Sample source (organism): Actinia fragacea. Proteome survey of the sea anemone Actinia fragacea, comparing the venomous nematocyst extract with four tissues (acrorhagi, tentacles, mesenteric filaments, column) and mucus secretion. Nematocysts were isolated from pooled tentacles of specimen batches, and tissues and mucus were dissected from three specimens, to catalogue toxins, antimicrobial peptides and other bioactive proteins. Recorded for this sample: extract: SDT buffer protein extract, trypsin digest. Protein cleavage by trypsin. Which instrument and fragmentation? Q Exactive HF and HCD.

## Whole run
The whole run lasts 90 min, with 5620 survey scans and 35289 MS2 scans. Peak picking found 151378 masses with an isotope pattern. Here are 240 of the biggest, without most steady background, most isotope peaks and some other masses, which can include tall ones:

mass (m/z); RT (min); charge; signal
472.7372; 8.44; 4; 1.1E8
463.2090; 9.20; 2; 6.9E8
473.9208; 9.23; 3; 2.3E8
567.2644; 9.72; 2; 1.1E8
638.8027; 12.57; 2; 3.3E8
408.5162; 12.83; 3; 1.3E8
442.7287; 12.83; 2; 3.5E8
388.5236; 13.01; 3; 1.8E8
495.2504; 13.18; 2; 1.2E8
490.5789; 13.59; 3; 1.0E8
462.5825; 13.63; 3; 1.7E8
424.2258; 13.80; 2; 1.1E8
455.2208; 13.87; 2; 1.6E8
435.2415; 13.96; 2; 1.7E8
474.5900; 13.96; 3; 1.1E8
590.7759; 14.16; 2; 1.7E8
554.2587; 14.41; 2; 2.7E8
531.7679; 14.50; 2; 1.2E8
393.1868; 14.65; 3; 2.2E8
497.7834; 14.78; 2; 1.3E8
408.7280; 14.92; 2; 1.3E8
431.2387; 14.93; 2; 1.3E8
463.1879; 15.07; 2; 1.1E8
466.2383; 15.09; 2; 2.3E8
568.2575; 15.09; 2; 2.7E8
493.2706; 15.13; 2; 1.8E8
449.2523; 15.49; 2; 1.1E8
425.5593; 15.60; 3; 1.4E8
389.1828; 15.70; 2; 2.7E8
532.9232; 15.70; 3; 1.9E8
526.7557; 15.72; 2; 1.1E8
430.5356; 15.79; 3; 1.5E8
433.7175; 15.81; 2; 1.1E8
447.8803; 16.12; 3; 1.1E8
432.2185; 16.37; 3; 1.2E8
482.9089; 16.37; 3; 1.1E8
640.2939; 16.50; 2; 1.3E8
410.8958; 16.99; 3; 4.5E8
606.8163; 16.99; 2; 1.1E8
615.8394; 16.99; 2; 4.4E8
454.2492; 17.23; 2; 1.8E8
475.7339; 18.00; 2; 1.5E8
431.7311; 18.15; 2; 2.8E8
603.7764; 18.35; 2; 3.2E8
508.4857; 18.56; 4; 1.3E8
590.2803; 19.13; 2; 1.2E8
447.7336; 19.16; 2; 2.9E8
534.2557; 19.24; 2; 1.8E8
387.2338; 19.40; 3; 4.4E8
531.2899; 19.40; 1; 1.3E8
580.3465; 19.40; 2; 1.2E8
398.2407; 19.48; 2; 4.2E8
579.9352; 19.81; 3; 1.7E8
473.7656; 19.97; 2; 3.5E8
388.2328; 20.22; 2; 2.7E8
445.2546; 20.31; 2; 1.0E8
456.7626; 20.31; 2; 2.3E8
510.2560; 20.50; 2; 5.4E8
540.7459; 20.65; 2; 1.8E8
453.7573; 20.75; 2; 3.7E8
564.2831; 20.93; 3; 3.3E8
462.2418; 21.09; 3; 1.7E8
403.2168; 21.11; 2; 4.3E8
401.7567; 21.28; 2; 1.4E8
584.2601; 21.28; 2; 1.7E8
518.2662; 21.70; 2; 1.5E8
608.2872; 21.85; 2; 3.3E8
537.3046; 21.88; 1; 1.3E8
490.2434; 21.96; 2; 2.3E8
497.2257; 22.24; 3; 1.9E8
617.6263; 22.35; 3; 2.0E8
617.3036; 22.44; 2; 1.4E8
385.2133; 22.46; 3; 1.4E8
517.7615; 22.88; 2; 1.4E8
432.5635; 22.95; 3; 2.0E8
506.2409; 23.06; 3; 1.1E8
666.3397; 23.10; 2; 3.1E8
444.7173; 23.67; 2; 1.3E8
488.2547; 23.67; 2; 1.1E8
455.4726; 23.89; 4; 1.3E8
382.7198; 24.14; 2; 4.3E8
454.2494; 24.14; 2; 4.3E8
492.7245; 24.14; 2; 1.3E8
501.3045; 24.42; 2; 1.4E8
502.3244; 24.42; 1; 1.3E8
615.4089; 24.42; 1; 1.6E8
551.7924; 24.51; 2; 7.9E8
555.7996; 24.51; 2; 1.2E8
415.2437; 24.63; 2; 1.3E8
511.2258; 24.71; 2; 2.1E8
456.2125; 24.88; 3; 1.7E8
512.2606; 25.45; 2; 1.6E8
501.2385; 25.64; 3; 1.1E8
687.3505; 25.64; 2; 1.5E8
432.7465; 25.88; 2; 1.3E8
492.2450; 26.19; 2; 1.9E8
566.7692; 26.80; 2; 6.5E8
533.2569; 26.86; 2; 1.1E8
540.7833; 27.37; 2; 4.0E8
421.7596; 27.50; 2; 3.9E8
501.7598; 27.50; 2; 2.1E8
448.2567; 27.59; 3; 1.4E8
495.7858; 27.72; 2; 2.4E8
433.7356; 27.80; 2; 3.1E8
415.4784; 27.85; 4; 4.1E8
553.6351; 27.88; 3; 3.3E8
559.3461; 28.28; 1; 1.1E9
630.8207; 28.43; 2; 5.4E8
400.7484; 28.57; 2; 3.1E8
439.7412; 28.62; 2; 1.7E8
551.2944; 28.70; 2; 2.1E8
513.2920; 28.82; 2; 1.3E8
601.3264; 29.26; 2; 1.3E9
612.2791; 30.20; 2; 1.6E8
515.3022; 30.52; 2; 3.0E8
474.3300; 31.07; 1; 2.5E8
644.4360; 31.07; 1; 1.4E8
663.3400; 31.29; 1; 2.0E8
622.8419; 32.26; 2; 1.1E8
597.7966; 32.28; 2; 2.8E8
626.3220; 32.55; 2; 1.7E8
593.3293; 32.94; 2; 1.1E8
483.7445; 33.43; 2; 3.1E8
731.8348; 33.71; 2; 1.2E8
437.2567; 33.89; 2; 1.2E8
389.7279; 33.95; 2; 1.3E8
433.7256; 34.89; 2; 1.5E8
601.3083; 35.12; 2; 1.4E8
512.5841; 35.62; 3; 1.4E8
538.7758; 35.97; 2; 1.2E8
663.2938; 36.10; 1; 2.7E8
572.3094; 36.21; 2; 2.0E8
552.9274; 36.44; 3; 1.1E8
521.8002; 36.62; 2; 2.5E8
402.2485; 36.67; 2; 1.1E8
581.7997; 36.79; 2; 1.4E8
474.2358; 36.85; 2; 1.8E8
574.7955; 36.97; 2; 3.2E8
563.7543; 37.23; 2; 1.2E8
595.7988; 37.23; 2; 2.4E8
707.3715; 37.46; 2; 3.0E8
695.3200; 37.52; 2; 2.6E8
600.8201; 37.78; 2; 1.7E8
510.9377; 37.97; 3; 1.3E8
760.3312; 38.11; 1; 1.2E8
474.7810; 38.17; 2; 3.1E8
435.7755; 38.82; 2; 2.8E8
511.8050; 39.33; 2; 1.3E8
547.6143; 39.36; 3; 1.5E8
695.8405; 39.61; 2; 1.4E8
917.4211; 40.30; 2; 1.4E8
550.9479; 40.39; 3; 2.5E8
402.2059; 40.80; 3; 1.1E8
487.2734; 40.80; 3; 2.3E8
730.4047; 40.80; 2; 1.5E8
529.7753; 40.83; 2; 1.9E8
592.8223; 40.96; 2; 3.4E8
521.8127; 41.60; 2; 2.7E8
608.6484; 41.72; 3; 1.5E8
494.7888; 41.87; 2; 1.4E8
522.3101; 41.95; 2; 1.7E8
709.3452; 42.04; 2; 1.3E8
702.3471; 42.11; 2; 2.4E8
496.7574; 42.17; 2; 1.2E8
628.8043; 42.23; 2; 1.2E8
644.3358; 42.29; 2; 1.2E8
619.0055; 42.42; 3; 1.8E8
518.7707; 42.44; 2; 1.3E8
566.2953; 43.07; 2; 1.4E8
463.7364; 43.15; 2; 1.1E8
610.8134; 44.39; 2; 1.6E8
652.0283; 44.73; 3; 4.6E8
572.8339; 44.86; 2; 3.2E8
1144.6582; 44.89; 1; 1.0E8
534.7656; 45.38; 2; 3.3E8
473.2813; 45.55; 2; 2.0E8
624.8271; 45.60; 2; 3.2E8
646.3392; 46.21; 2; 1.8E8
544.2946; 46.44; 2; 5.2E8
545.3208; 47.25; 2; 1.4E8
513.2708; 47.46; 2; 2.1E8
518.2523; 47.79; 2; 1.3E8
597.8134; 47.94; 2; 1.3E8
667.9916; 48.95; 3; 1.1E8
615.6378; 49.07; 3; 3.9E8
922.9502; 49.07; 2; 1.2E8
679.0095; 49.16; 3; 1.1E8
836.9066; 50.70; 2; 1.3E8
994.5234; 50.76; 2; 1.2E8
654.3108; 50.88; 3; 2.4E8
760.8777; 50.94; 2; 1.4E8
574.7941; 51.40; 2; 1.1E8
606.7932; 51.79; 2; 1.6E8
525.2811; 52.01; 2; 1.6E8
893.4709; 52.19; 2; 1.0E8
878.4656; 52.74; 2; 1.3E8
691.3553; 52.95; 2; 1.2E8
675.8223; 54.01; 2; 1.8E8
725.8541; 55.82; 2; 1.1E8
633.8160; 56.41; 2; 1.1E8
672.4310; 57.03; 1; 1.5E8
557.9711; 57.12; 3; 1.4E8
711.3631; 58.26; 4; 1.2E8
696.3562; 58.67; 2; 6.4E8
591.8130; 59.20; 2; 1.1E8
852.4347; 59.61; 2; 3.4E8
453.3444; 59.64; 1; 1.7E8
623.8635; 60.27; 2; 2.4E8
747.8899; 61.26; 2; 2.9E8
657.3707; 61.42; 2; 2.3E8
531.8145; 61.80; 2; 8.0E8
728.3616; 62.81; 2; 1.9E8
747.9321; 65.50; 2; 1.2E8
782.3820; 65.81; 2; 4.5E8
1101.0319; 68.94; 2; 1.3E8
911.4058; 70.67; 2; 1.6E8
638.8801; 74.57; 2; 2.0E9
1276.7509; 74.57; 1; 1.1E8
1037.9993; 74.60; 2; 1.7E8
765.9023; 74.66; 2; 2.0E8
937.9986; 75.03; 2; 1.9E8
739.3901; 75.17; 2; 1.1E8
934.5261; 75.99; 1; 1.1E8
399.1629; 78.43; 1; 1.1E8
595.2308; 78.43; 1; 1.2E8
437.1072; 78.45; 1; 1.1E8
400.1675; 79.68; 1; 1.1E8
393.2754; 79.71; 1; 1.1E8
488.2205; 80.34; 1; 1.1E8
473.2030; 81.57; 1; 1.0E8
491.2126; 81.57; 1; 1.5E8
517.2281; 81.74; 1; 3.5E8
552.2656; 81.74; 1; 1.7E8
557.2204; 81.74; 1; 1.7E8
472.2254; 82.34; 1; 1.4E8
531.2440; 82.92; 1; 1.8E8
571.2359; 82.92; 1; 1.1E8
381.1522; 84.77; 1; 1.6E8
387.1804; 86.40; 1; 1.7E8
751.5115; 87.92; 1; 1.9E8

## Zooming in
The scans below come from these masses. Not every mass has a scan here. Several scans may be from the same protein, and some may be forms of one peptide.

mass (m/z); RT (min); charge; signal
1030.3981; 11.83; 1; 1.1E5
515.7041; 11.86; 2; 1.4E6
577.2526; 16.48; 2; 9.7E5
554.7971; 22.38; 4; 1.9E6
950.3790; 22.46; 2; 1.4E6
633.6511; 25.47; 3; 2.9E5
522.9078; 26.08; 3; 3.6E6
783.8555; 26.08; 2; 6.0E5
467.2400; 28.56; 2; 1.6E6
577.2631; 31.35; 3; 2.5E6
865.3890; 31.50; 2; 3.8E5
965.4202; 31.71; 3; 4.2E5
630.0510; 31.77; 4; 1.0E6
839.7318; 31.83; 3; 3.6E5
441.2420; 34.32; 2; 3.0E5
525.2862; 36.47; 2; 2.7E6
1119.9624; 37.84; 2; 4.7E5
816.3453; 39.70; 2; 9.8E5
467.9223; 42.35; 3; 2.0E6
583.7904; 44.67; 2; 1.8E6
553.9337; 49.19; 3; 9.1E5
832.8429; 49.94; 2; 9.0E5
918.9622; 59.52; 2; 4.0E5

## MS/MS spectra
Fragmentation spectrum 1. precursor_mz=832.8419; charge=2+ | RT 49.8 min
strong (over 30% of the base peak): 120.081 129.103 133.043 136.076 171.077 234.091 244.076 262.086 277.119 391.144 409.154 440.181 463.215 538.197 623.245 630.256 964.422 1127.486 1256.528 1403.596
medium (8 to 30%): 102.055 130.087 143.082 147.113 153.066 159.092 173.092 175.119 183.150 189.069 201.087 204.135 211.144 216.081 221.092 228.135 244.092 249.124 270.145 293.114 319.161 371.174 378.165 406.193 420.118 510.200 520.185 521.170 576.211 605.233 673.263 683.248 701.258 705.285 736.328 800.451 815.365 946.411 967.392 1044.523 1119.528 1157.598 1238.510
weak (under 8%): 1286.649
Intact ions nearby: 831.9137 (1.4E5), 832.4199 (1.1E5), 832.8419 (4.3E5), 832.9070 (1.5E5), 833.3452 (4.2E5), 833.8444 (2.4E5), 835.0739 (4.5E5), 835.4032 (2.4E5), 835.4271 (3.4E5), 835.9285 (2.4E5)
Putative peptide: C[Carbamidomethyl]TFEYMPIC[Carbamidomethyl]GSDGK, probability 98%
Peak identities: immonium E = 102.055, immonium F = 120.081, y1-H2O = 129.103, y1-NH3 = 130.087, a1 = 133.043, immonium Y = 136.076, y1 = 147.113, internal PI-CO = 183.150, y2 = 204.135, internal PI = 211.144, a2 = 234.091, b2-H2O = 244.076, internal TF = 249.124, b2 = 262.086, internal FE = 277.119, internal EY = 293.114, y3 = 319.161, internal PIC[Carbamidomethyl] = 371.174, internal TFE = 378.165, b3-H2O = 391.144, y4 = 406.193, b3 = 409.154, internal C[Carbamidomethyl]GSD = 420.118, internal FEY = 440.181, y5 = 463.215, a4 = 510.200, b4-H2O = 520.185, b4 = 538.197, y6-H2O = 605.233, y6 = 623.245, internal PIC[Carbamidomethyl]GSD = 630.256, a5 = 673.263, b5-H2O = 683.248, b5 = 701.258, y7 = 736.328, y8-H2O = 815.365, y9-H2O = 946.411, y9 = 964.422, y10 = 1127.486, y11-H2O = 1238.510, y11 = 1256.528, y12 = 1403.596

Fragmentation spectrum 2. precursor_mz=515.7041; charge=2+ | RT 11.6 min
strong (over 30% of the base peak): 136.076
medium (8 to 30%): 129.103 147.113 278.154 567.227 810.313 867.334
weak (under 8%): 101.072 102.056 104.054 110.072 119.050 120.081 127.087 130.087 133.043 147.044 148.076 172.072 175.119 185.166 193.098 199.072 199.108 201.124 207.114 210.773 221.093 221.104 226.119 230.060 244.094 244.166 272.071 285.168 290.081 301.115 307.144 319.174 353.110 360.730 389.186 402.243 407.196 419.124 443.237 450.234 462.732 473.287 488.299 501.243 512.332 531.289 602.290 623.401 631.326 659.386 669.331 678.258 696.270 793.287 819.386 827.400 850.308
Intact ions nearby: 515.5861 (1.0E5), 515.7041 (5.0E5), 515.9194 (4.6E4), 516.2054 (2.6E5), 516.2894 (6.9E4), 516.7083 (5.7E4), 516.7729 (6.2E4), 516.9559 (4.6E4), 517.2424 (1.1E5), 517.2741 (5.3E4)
Putative peptide: YGNEC[Carbamidomethyl]EMK, probability 99%
Peak identities: immonium E = 102.056, immonium M = 104.054, y1-H2O = 129.103, y1-NH3 = 130.087, immonium C(cam) = 133.043, immonium Y = 136.076, y1 = 147.113, internal GN = 172.072, a2 = 193.098, b2 = 221.093, internal NE = 244.094, internal EC[Carbamidomethyl]-H2O = 272.071, y2 = 278.154, internal EC[Carbamidomethyl] = 290.081, internal GNE = 301.115, a3 = 307.144, y3-H2O = 389.186, y3 = 407.196, internal EC[Carbamidomethyl]E = 419.124, y4 = 567.227, y5-H2O = 678.258, y5 = 696.270, y6-NH3 = 793.287, y6 = 810.313, y7-NH3 = 850.308, y7 = 867.334

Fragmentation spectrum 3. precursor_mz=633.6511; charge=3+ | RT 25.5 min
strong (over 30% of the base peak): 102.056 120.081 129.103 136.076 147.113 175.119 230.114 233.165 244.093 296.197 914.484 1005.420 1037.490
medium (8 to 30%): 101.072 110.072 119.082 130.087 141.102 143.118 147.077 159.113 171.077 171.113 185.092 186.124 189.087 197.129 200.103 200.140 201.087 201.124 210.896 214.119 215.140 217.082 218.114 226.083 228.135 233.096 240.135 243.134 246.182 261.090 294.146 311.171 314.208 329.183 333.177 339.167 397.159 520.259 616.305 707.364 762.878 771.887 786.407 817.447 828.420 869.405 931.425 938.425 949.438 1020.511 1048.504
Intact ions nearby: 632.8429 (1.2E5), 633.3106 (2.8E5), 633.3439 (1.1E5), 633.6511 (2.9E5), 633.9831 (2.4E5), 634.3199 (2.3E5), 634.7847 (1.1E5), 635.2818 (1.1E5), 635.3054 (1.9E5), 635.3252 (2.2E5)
Putative peptide: ENIENEQKPDEEVVVK, probability 90%
Peak identities: immonium Q = 101.072, a1 = 102.056, y1-H2O = 129.103, y1-NH3 = 130.087, y1 = 147.113, b2-H2O = 226.083, b2 = 244.093, y2 = 246.182, a3 = 329.183, b3-H2O = 339.167, y12^2+ = 707.364, y13-H2O^2+ = 762.878, y13^2+ = 771.887, y8 = 914.484

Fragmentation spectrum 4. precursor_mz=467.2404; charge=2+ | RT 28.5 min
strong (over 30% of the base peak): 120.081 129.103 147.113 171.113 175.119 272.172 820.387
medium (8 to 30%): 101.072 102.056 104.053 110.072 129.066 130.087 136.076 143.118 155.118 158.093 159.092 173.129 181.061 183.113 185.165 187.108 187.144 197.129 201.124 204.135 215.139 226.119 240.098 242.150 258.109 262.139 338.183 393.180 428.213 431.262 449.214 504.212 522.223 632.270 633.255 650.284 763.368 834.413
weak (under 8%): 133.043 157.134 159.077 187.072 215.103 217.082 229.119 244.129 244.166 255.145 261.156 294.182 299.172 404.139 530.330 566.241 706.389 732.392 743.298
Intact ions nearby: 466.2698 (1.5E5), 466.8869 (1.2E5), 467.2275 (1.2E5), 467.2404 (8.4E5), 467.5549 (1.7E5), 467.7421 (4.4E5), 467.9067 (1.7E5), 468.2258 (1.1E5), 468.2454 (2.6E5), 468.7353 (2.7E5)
Putative peptide: LGLQEMDK, probability 99%
Peak identities: immonium Q = 101.072, immonium E = 102.056, immonium M = 104.053, y1-H2O = 129.103, y1-NH3 = 130.087, a2 = 143.118, y1 = 147.113, b2 = 171.113, y2-H2O = 244.129, y2 = 262.139, internal GLQ = 299.172, y3 = 393.180, internal GLQE = 428.213, y4-H2O = 504.212, y4 = 522.223, y5-H2O = 632.270, y5-NH3 = 633.255, y5 = 650.284, y6 = 763.368, y7 = 820.387

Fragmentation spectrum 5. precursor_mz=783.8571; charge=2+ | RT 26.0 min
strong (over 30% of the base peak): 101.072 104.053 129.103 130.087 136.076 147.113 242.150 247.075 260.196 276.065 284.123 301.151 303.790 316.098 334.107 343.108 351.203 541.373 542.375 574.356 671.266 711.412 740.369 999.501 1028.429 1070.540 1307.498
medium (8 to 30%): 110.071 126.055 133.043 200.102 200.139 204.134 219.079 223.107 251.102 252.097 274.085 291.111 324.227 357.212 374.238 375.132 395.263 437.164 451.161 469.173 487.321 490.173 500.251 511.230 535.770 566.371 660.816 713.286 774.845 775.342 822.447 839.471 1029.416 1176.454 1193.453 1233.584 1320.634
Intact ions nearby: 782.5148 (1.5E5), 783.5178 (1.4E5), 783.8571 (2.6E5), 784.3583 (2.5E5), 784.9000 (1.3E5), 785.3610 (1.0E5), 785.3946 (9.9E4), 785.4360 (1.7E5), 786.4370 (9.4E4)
Putative peptide: MDSYAC[Carbamidomethyl]QHSLNIK, probability 99%
Peak identities: immonium Q = 101.072, immonium M = 104.053, immonium H = 110.071, y1-H2O = 129.103, y1-NH3 = 130.087, immonium C(cam) = 133.043, immonium Y = 136.076, y1 = 147.113, a2 = 219.079, internal SY-CO = 223.107, b2 = 247.075, internal SY = 251.102, y2 = 260.196, b3-H2O = 316.098, b3 = 334.107, y3-NH3 = 357.212, y3 = 374.238, internal DSYA = 437.164, y4 = 487.321, y8^2+ = 500.251, y9^2+ = 535.770, y5 = 574.356, y11^2+ = 660.816, y6 = 711.412, precursor-H2O^2+ = 774.845, precursor-NH3^2+ = 775.342, y7-NH3 = 822.447, y7 = 839.471, y8 = 999.501, y9 = 1070.540, b10-NH3 = 1176.454, b10 = 1193.453, y10 = 1233.584, b11 = 1307.498, y11 = 1320.634

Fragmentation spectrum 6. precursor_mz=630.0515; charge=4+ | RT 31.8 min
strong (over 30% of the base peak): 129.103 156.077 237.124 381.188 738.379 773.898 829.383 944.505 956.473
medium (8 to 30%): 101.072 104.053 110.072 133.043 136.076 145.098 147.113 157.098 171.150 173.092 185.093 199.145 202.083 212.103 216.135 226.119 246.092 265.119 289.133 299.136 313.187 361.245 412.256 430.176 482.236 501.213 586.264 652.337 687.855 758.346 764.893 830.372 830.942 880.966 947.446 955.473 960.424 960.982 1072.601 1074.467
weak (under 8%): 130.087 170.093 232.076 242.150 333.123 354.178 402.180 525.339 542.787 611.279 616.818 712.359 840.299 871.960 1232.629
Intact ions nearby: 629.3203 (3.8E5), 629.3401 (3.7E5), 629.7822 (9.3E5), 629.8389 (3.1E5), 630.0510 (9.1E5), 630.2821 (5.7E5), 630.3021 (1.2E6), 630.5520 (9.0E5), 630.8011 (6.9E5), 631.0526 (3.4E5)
Putative peptide: TYGNMC[Carbamidomethyl]TLTTAAC[Carbamidomethyl]KPENKDTLK, probability 90%
Peak identities: immonium M = 104.053, y1-H2O = 129.103, y1-NH3 = 130.087, immonium C(cam) = 133.043, immonium Y = 136.076, y1 = 147.113, a2 = 237.124, b2 = 265.119, y3 = 361.245, y10^2+ = 616.818, y11^2+ = 652.337, y12^2+ = 687.855, y13^2+ = 738.379, y8 = 944.505, y9 = 1072.601, y10 = 1232.629

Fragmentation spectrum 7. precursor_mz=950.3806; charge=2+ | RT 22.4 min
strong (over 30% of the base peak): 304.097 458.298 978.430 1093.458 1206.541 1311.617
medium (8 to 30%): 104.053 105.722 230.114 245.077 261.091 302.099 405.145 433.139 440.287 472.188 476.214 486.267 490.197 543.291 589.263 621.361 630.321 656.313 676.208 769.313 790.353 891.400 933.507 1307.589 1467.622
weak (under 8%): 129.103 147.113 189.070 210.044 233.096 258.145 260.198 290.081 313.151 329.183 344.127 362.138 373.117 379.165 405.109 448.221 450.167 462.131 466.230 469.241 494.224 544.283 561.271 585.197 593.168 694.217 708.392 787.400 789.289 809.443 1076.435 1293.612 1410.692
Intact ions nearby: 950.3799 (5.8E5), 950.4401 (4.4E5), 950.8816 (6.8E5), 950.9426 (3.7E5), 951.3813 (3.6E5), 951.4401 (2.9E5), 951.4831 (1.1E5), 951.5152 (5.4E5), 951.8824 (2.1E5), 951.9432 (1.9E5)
Putative peptide: MGDEC[Carbamidomethyl]TIDSTC[Carbamidomethyl]SGPNQK, probability 99%
Peak identities: immonium M = 104.053, y1-H2O = 129.103, y1 = 147.113, b2 = 189.070, internal DE = 245.077, y2-NH3 = 258.145, internal EC[Carbamidomethyl] = 290.081, internal GDE = 302.099, b3 = 304.097, internal DEC[Carbamidomethyl] = 405.109, a4 = 405.145, b4 = 433.139, internal GDEC[Carbamidomethyl] = 462.131, y4-NH3 = 469.241, y4 = 486.267, internal C[Carbamidomethyl]TID = 490.197, y5 = 543.291, b5 = 593.168, y6 = 630.321, b6-H2O = 676.208, b6 = 694.217, b7-H2O = 789.289, y7 = 790.353, y8 = 891.400, y9 = 978.430, y10-NH3 = 1076.435, y10 = 1093.458, y11 = 1206.541, y12 = 1307.589, y13 = 1467.622

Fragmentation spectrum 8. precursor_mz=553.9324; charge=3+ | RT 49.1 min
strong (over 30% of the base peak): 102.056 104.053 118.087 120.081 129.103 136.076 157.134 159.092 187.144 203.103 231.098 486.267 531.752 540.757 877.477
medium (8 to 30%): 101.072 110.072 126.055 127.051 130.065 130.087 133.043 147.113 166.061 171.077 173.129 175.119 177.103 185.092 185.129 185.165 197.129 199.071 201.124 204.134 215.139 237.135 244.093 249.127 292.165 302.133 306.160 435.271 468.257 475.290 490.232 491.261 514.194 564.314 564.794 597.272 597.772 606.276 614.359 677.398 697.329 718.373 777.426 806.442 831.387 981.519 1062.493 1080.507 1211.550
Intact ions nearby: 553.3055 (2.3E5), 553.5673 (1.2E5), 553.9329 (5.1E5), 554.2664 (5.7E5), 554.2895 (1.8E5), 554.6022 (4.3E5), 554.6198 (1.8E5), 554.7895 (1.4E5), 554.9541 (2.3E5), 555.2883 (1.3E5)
Putative peptide: ESEWFGFYKPGQGK, probability 99%
Peak identities: immonium Q = 101.072, a1 = 102.056, immonium F = 120.081, y1-H2O = 129.103, y1-NH3 = 130.087, immonium Y = 136.076, y1 = 147.113, immonium W = 159.092, b2-H2O = 199.071, y2 = 204.134, y5 = 486.267, y9^2+ = 491.261, b4-H2O = 514.194, y10^2+ = 564.794, y6 = 614.359, y7 = 777.426, y9 = 981.519
Probably co-isolated: TEAELEFLR, charge 2, m/z 554.29; its peaks: y1 = 175.119, b2 = 231.098, b3 = 302.133, y3 = 435.271, y4 = 564.314, y5 = 677.398, y6 = 806.442, y7 = 877.477

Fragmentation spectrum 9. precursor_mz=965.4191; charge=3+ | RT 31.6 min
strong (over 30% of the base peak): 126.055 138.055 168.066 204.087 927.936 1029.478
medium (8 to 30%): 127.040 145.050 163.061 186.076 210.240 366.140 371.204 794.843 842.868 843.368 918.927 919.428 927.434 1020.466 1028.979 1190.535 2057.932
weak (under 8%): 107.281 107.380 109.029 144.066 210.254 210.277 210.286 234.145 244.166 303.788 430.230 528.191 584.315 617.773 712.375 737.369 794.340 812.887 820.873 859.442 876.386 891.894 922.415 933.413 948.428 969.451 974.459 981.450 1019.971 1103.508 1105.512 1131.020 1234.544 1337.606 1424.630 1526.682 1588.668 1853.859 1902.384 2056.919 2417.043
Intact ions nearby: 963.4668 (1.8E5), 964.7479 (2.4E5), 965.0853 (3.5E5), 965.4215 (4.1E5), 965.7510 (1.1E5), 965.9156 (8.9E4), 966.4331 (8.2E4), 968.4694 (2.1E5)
Putative peptide: LTNTSFSEDFQNVHSK carrying about 1038 Da of N-glycan of unsettled composition, taking the precursor as the M+2 isotope peak, probability 90%
Peak identities: HexNAc fragment oxonium = 138.055, HexNAc fragment oxonium = 144.066, HexNAc-2H2O oxonium = 168.066, HexNAc-H2O oxonium = 186.076, HexNAc oxonium = 204.087, y2 = 234.145, HexHexNAc oxonium = 366.140, y3 = 371.204, b4 = 430.230, Hex2HexNAc oxonium = 528.191, y5 = 584.315, y6 = 712.375, y7 = 859.442, Y0^2+ = 927.434, Y0^2+ iso1 = 927.936, y8 = 974.459, Y1^2+ = 1028.979, y9 = 1103.508, y10 = 1190.535, y11 = 1337.606, y12 = 1424.630, Y0 = 1853.859, Y1 = 2056.919

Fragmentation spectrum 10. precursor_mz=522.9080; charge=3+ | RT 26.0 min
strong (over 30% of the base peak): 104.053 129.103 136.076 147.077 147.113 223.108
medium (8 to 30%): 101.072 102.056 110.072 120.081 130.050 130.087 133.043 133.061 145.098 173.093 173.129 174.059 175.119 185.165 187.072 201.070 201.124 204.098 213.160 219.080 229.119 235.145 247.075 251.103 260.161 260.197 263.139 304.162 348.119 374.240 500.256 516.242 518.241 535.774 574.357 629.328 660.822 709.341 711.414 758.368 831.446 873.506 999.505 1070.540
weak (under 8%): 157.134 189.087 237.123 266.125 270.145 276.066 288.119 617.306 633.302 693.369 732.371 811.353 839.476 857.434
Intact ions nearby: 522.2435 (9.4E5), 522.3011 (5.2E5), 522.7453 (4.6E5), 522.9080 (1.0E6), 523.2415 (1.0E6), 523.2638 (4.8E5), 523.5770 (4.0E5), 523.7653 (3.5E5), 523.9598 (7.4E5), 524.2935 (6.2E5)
The same neutral mass as scan 5, in a different charge state and at about the same time. The peaks in common include that scan's y5, y6, y7, y8, y8^2+, y9, y9^2+ and y11^2+.
Putative peptide: MDSYAC[Carbamidomethyl]QHSLNIK, probability 99%
Peak identities: immonium Q = 101.072, immonium M = 104.053, immonium H = 110.072, y1-H2O = 129.103, y1-NH3 = 130.087, immonium C(cam) = 133.043, immonium Y = 136.076, y1 = 147.113, internal SL-CO = 173.129, internal SL = 201.124, a2 = 219.080, internal SY-CO = 223.108, b2 = 247.075, internal SY = 251.103, y2 = 260.197, internal QH = 266.125, y3 = 374.240, y8^2+ = 500.256, y9^2+ = 535.774, y5 = 574.357, y10^2+ = 617.306, y11^2+ = 660.822, y6 = 711.414, y7 = 839.476, y8 = 999.505, y9 = 1070.540

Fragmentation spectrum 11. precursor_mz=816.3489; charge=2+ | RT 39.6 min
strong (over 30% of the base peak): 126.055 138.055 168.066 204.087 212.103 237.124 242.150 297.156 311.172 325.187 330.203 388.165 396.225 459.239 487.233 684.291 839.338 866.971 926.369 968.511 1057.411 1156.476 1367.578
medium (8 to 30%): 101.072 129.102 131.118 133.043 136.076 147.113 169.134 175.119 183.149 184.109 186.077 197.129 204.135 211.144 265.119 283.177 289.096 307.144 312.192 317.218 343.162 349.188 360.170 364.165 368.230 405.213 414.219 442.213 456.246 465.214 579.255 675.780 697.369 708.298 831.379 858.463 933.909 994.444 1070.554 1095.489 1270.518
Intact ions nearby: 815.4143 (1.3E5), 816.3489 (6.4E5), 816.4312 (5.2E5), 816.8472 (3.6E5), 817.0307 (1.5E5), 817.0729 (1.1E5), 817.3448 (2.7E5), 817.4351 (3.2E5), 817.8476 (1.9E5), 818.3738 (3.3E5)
Putative peptide: TYPNVMSM[Oxidation]E[Methyl]NAGC[Carbamidomethyl]K, probability 85%
Peak identities: y1-H2O = 129.102, immonium C(cam) = 133.043, immonium Y = 136.076, y1 = 147.113, a2 = 237.124, b2 = 265.119, internal AGC[Carbamidomethyl] = 289.096, y2 = 307.144, internal PNV = 311.172, y3 = 364.165, internal PNVM = 442.213, y12-NH3^2+ = 675.780, y12^2+ = 684.291, y7 = 839.338, y8 = 926.369, y9 = 1057.411, y10 = 1156.476, y11 = 1270.518, y12 = 1367.578

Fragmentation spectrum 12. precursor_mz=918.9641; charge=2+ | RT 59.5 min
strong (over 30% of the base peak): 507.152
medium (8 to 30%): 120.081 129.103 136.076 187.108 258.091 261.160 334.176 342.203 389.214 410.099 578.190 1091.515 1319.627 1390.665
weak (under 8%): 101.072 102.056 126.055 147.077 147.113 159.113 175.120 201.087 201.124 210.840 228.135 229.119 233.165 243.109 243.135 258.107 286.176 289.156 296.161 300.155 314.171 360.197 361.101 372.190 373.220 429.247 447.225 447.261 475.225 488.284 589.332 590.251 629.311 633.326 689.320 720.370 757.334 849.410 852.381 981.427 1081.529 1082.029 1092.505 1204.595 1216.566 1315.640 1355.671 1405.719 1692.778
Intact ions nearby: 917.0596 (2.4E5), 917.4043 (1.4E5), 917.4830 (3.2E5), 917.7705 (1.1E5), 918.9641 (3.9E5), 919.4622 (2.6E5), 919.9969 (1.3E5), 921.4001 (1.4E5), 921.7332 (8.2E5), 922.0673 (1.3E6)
Putative peptide: SVFLADINQEMTVNQK, probability 99%
Peak identities: immonium Q = 101.072, immonium E = 102.056, immonium F = 120.081, y1-H2O = 129.103, y1 = 147.113, a2 = 159.113, b2 = 187.108, internal LAD = 300.155, b3 = 334.176, y3-NH3 = 372.190, y3 = 389.214, b4-H2O = 429.247, internal FLAD = 447.225, b4 = 447.261, y4 = 488.284, y5 = 589.332, b6 = 633.326, y6 = 720.370, y7 = 849.410, y9 = 1091.515, y10 = 1204.595, y11 = 1319.627, y12 = 1390.665

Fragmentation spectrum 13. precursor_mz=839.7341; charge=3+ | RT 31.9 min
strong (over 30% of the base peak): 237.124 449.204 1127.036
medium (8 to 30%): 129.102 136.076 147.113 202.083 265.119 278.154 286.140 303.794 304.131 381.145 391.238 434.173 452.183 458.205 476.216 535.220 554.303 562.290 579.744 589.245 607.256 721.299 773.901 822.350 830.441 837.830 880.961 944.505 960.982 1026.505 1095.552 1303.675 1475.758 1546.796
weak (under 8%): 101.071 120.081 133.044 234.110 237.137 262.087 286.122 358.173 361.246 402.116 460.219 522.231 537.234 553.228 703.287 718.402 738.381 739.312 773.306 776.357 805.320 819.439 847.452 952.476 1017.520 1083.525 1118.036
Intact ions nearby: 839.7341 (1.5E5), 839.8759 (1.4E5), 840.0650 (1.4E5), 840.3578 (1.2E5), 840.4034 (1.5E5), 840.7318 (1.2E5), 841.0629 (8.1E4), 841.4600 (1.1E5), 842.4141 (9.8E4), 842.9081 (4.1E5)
Same neutral mass as scan 6, in a different charge state and at about the same time. Recurring here: that scan's b2, y1, y3, y8 and y13^2+.
Putative peptide: TYGNMC[Carbamidomethyl]TLTTAAC[Carbamidomethyl]KPENKDTLK, probability 90%
Peak identities: y1-H2O = 129.102, immonium C(cam) = 133.044, immonium Y = 136.076, y1 = 147.113, a2 = 237.124, b2 = 265.119, b3-H2O = 304.131, internal NKD = 358.173, y3 = 361.246, internal C[Carbamidomethyl]TLT = 476.216, y6 = 718.402, y13^2+ = 738.381, y7 = 847.452, y8 = 944.505, y20-H2O^2+ = 1118.036, y20^2+ = 1127.036, y11 = 1303.675, y13 = 1475.758

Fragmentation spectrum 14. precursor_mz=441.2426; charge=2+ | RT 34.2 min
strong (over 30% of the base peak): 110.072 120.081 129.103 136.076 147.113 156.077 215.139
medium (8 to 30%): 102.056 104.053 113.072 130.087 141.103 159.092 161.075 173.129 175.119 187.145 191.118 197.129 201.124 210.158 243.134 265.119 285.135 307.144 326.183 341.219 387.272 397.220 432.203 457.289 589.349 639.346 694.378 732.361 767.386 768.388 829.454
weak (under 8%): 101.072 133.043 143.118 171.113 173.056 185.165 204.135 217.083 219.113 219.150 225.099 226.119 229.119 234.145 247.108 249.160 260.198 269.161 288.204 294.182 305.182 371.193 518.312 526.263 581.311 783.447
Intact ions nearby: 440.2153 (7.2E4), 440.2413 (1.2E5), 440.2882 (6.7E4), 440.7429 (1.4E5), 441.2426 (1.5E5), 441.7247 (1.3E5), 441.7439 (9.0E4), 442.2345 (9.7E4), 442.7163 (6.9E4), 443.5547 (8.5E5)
Putative peptide: IELEAGIH, probability 99%
Peak identities: immonium E = 102.056, immonium H = 110.072, y1 = 156.077, a2 = 215.139, b2 = 243.134, y2 = 269.161, y3 = 326.183, internal LEAG = 371.193, y4 = 397.220, y5 = 526.263, y6 = 639.346, y7 = 768.388

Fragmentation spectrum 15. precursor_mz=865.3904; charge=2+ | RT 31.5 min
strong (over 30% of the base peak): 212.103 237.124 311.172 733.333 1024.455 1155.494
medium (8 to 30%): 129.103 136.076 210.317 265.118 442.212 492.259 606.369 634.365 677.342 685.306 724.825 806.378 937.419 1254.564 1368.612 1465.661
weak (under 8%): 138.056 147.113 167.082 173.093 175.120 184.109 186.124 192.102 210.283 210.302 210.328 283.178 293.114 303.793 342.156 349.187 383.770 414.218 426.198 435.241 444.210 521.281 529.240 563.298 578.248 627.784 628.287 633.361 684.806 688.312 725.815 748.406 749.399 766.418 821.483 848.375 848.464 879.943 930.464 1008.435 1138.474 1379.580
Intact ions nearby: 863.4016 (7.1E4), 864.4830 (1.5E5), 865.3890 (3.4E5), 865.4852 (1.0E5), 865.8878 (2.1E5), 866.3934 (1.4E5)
Against scan 11, the neutral mass is about 98.08 Da heavier. Shared peaks include scan 11's b2 and y1. Shifted by that mass: scan 11's y7 to 937.419 (y8 here), y8 to 1024.455 (y9 here), y9 to 1155.494 (y10 here), y10 to 1254.564 (y11 here), y11 to 1368.612 (y12 here).
Putative peptide: TYPNVMSMENAGC[Carbamidomethyl]KK, probability 99%
Peak identities: y1-H2O = 129.103, immonium Y = 136.076, y1 = 147.113, internal PN-CO = 184.109, internal PN = 212.103, a2 = 237.124, b2 = 265.118, internal PNV = 311.172, y3 = 435.241, internal PNVM = 442.212, y4 = 492.259, internal PNVMS = 529.240, y5 = 563.298, y10^2+ = 578.248, y11^2+ = 627.784, y6 = 677.342, y12^2+ = 684.806, y12^2+ iso1 = 685.306, b6-H2O = 688.312, y13-NH3^2+ = 724.825, y13^2+ = 733.333, y7 = 806.378, y8 = 937.419, y9 = 1024.455, y10-NH3 = 1138.474, y10 = 1155.494, y11 = 1254.564, y12 = 1368.612, y13 = 1465.661

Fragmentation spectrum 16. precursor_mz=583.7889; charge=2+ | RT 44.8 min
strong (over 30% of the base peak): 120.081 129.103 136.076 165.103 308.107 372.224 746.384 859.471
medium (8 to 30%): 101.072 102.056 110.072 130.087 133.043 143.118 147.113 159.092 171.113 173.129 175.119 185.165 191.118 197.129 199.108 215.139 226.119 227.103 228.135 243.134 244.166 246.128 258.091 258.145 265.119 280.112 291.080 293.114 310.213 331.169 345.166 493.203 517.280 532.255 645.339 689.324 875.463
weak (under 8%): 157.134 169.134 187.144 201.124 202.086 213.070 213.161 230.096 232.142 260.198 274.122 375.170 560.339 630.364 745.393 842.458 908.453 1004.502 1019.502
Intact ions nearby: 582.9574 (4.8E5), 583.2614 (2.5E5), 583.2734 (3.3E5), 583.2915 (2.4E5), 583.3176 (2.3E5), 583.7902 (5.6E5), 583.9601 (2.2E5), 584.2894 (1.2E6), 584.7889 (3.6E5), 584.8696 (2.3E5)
Putative peptide: FC[Carbamidomethyl]ITLC[Carbamidomethyl]PQK, probability 99%
Peak identities: immonium Q = 101.072, immonium F = 120.081, y1-H2O = 129.103, y1-NH3 = 130.087, immonium C(cam) = 133.043, y1 = 147.113, y2-NH3 = 258.145, a2 = 280.112, b2 = 308.107, y3 = 372.224, internal C[Carbamidomethyl]IT = 375.170, y4 = 532.255, y5 = 645.339, y6 = 746.384, y7 = 859.471, y8 = 1019.502

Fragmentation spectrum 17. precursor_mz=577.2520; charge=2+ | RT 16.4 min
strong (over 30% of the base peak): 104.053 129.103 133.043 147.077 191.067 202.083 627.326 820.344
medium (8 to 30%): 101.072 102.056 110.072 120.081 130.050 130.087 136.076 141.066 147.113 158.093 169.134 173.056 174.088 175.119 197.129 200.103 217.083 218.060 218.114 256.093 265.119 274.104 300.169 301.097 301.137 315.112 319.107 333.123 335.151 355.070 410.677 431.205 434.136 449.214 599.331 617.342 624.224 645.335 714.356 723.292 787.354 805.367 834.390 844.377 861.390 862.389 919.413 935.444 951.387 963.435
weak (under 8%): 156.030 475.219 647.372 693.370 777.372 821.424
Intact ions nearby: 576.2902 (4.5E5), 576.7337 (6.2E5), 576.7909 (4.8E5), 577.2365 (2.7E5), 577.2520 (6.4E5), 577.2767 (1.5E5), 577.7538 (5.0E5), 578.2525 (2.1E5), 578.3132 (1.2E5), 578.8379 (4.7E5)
Putative peptide: EYRPVC[Carbamidomethyl]GTDG, probability 99%
Peak identities: a1 = 102.056, immonium C(cam) = 133.043, immonium Y = 136.076, y2-H2O = 173.056, y2 = 191.067, a2 = 265.119, y3-H2O = 274.104, internal C[Carbamidomethyl]GT-H2O = 301.097, internal C[Carbamidomethyl]GT = 319.107, internal C[Carbamidomethyl]GTD = 434.136, b3 = 449.214, a5 = 617.342, b5-H2O = 627.326, b5 = 645.335, a6 = 777.372, b6-H2O = 787.354, b6 = 805.367, a7 = 834.390, b7-H2O = 844.377, y8 = 861.390, b7 = 862.389, a8 = 935.444, b8 = 963.435

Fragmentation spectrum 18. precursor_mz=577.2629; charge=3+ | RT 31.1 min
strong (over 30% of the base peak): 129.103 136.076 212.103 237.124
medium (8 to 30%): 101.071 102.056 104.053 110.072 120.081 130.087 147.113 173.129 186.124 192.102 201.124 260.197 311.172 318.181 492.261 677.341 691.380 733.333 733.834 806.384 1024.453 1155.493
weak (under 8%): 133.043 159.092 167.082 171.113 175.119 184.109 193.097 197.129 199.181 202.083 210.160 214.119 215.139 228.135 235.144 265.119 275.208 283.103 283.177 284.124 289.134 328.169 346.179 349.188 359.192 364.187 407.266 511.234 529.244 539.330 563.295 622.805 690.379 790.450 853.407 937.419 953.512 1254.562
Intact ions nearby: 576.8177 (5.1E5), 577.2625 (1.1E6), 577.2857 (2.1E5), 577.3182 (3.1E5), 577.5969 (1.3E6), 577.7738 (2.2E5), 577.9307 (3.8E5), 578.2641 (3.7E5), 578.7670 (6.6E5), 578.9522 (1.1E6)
The same neutral mass as scan 15, at another charge and at about the same time. The peaks in common include scan 15's y5, y6, y7, y8, y9, y10, y11 and y13^2+.
Putative peptide: TYPNVMSMENAGC[Carbamidomethyl]KK, probability 99%
Peak identities: immonium E = 102.056, immonium M = 104.053, y1-H2O = 129.103, y1-NH3 = 130.087, immonium C(cam) = 133.043, immonium Y = 136.076, y1 = 147.113, internal PN-CO = 184.109, internal NV-CO = 186.124, internal PN = 212.103, internal NV = 214.119, a2 = 237.124, b2 = 265.119, y2 = 275.208, internal C[Carbamidomethyl]K = 289.134, internal PNV = 311.172, y4 = 492.261, internal PNVMS = 529.244, y5 = 563.295, y6 = 677.341, y13^2+ = 733.333, y13^2+ iso1 = 733.834, y7 = 806.384, y8 = 937.419, y9 = 1024.453, y10 = 1155.493, y11 = 1254.562

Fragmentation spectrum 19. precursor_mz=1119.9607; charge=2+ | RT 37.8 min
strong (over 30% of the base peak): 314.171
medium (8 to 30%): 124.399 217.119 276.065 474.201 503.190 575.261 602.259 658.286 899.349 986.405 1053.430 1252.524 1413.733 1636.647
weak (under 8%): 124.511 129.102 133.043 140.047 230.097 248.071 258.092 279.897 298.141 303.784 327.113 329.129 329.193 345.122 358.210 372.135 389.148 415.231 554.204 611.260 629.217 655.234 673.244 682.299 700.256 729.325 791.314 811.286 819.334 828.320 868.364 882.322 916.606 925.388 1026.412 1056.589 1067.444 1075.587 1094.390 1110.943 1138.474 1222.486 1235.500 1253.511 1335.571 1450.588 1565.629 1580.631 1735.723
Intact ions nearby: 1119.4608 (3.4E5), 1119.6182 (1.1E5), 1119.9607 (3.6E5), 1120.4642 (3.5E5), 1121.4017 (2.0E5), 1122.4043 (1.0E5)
Putative peptide: DC[Carbamidomethyl]INVADN[Deamidated]IKC[Carbamidomethyl]DEDC[Carbamidomethyl]GPNK with an M+1 precursor, probability 90%
Peak identities: y1-H2O = 129.102, immonium C(cam) = 133.043, a2 = 248.071, b2 = 276.065, y3 = 358.210, b3 = 389.148, y4 = 415.231, b4 = 503.190, y5 = 575.261, b5 = 602.259, y7 = 819.334, y15^2+ = 868.364, y16^2+ = 925.388, y18-NH3^2+ = 1053.430, y9 = 1094.390, precursor-NH3^2+ = 1110.943, y10 = 1222.486, y11 = 1335.571, y12 = 1450.588, y13 = 1565.629, y14 = 1636.647, y15 = 1735.723

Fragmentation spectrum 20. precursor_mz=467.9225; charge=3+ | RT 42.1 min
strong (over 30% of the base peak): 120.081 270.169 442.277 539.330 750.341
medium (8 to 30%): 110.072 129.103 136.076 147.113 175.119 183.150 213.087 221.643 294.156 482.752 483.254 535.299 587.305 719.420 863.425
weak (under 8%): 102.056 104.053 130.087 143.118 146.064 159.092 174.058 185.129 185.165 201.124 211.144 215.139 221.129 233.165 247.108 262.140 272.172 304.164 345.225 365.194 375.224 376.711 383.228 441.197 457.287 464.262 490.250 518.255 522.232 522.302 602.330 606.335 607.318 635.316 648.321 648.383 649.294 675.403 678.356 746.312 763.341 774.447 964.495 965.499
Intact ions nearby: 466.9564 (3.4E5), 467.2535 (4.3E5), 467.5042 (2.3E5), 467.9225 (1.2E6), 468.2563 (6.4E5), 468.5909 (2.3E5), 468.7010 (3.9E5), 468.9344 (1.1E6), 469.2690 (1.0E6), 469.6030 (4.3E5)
Putative peptide: YRDSLDLPPIGR, probability 99%
Peak identities: immonium Y = 136.076, y1 = 175.119, internal LP-CO = 183.150, internal SL = 201.124, internal LP = 211.144, y4^2+ = 221.643, y5^2+ = 270.169, y3 = 345.225, y4 = 442.277, b4 = 522.232, y5-NH3 = 522.302, y5 = 539.330, a5 = 607.318, b5 = 635.316, b6 = 750.341, b7 = 863.425

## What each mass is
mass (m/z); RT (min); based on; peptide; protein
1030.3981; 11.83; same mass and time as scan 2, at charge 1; YGNEC[Carbamidomethyl]EMK; Neurogenic locus notch homolog protein 1-like isoform X1 (A0A6P8IW82)
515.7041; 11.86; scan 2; YGNEC[Carbamidomethyl]EMK; Neurogenic locus notch homolog protein 1-like isoform X1 (A0A6P8IW82)
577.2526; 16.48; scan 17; EYRPVC[Carbamidomethyl]GTDG; Neurogenic locus notch homolog protein 1-like isoform X1 (A0A6P8IW82)
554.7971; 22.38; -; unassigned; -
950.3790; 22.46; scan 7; MGDEC[Carbamidomethyl]TIDSTC[Carbamidomethyl]SGPNQK; Neurogenic locus notch homolog protein 1-like isoform X1 (A0A6P8IW82)
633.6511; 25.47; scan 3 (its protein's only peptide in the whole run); ENIENEQKPDEEVVVK; La-related protein 1B-like (A0A6P8HJB4) (rests on one peptide)
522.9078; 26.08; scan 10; MDSYAC[Carbamidomethyl]QHSLNIK; Neurogenic locus notch homolog protein 1-like isoform X1 (A0A6P8IW82)
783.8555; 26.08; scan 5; MDSYAC[Carbamidomethyl]QHSLNIK; Neurogenic locus notch homolog protein 1-like isoform X1 (A0A6P8IW82)
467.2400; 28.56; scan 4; LGLQEMDK; Palmitoyl-protein thioesterase 1 (A0A6P8HL07)
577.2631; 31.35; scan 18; TYPNVMSMENAGC[Carbamidomethyl]KK; Neurogenic locus notch homolog protein 1-like isoform X1 (A0A6P8IW82)
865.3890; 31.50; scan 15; TYPNVMSMENAGC[Carbamidomethyl]KK; Neurogenic locus notch homolog protein 1-like isoform X1 (A0A6P8IW82)
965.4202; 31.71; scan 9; LTNTSFSEDFQNVHSK plus an N-glycan near 1038 Da; its composition is open, taking the precursor as the M+2 isotope peak; Uncharacterized protein LOC116305028 (A0A6P8IUU8)
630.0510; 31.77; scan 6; TYGNMC[Carbamidomethyl]TLTTAAC[Carbamidomethyl]KPENKDTLK; Neurogenic locus notch homolog protein 1-like isoform X1 (A0A6P8IW82)
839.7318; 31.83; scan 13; TYGNMC[Carbamidomethyl]TLTTAAC[Carbamidomethyl]KPENKDTLK; Neurogenic locus notch homolog protein 1-like isoform X1 (A0A6P8IW82)
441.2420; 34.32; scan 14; IELEAGIH; Uncharacterized protein LOC116305028 (A0A6P8IUU8)
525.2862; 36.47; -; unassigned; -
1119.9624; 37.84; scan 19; DC[Carbamidomethyl]INVADN[Deamidated]IKC[Carbamidomethyl]DEDC[Carbamidomethyl]GPNK with an M+1 precursor; Neurogenic locus notch homolog protein 1-like isoform X1 (A0A6P8IW82)
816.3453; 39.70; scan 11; TYPNVMSM[Oxidation]E[Methyl]NAGC[Carbamidomethyl]K; Neurogenic locus notch homolog protein 1-like isoform X1 (A0A6P8IW82)
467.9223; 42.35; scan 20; YRDSLDLPPIGR; Neurogenic locus notch homolog protein 1-like isoform X1 (A0A6P8IW82)
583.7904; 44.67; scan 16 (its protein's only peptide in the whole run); FC[Carbamidomethyl]ITLC[Carbamidomethyl]PQK; Formin-like protein 5 isoform X1 (A0A6P8HNY8) (rests on one peptide)
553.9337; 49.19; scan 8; ESEWFGFYKPGQGK; Palmitoyl-protein thioesterase 1 (A0A6P8HL07)
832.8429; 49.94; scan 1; C[Carbamidomethyl]TFEYMPIC[Carbamidomethyl]GSDGK; Neurogenic locus notch homolog protein 1-like isoform X1 (A0A6P8IW82)
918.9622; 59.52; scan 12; SVFLADINQEMTVNQK; Palmitoyl-protein thioesterase 1 (A0A6P8HL07)

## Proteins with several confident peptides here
- Scans 1, 2, 5, 6, 7, 10, 11, 13, 15, 17, 18, 19 and 20: 10 peptides of Neurogenic locus notch homolog protein 1-like isoform X1 (LOC116305499, A0A6P8IW82, Actinia tenebrosa). These scans cover residues 1031-1047, 1152-1163, 1241-1254, 1256-1263, 1339-1351, 1736-1750, 1809-1827, 1895-1904 and 1906-1927 of its 2347 residues.
- Scans 4, 8 and 12: 3 peptides of Palmitoyl-protein thioesterase 1 (LOC116290473, A0A6P8HL07, Actinia tenebrosa). These scans cover residues 198-213, 239-252 and 268-275 of its 305 residues.
- Scans 9 and 14: 2 peptides of Uncharacterized protein LOC116305028 (LOC116305028, A0A6P8IUU8, Actinia tenebrosa). These scans cover residues 54-69 and 76-83 of its 252 residues.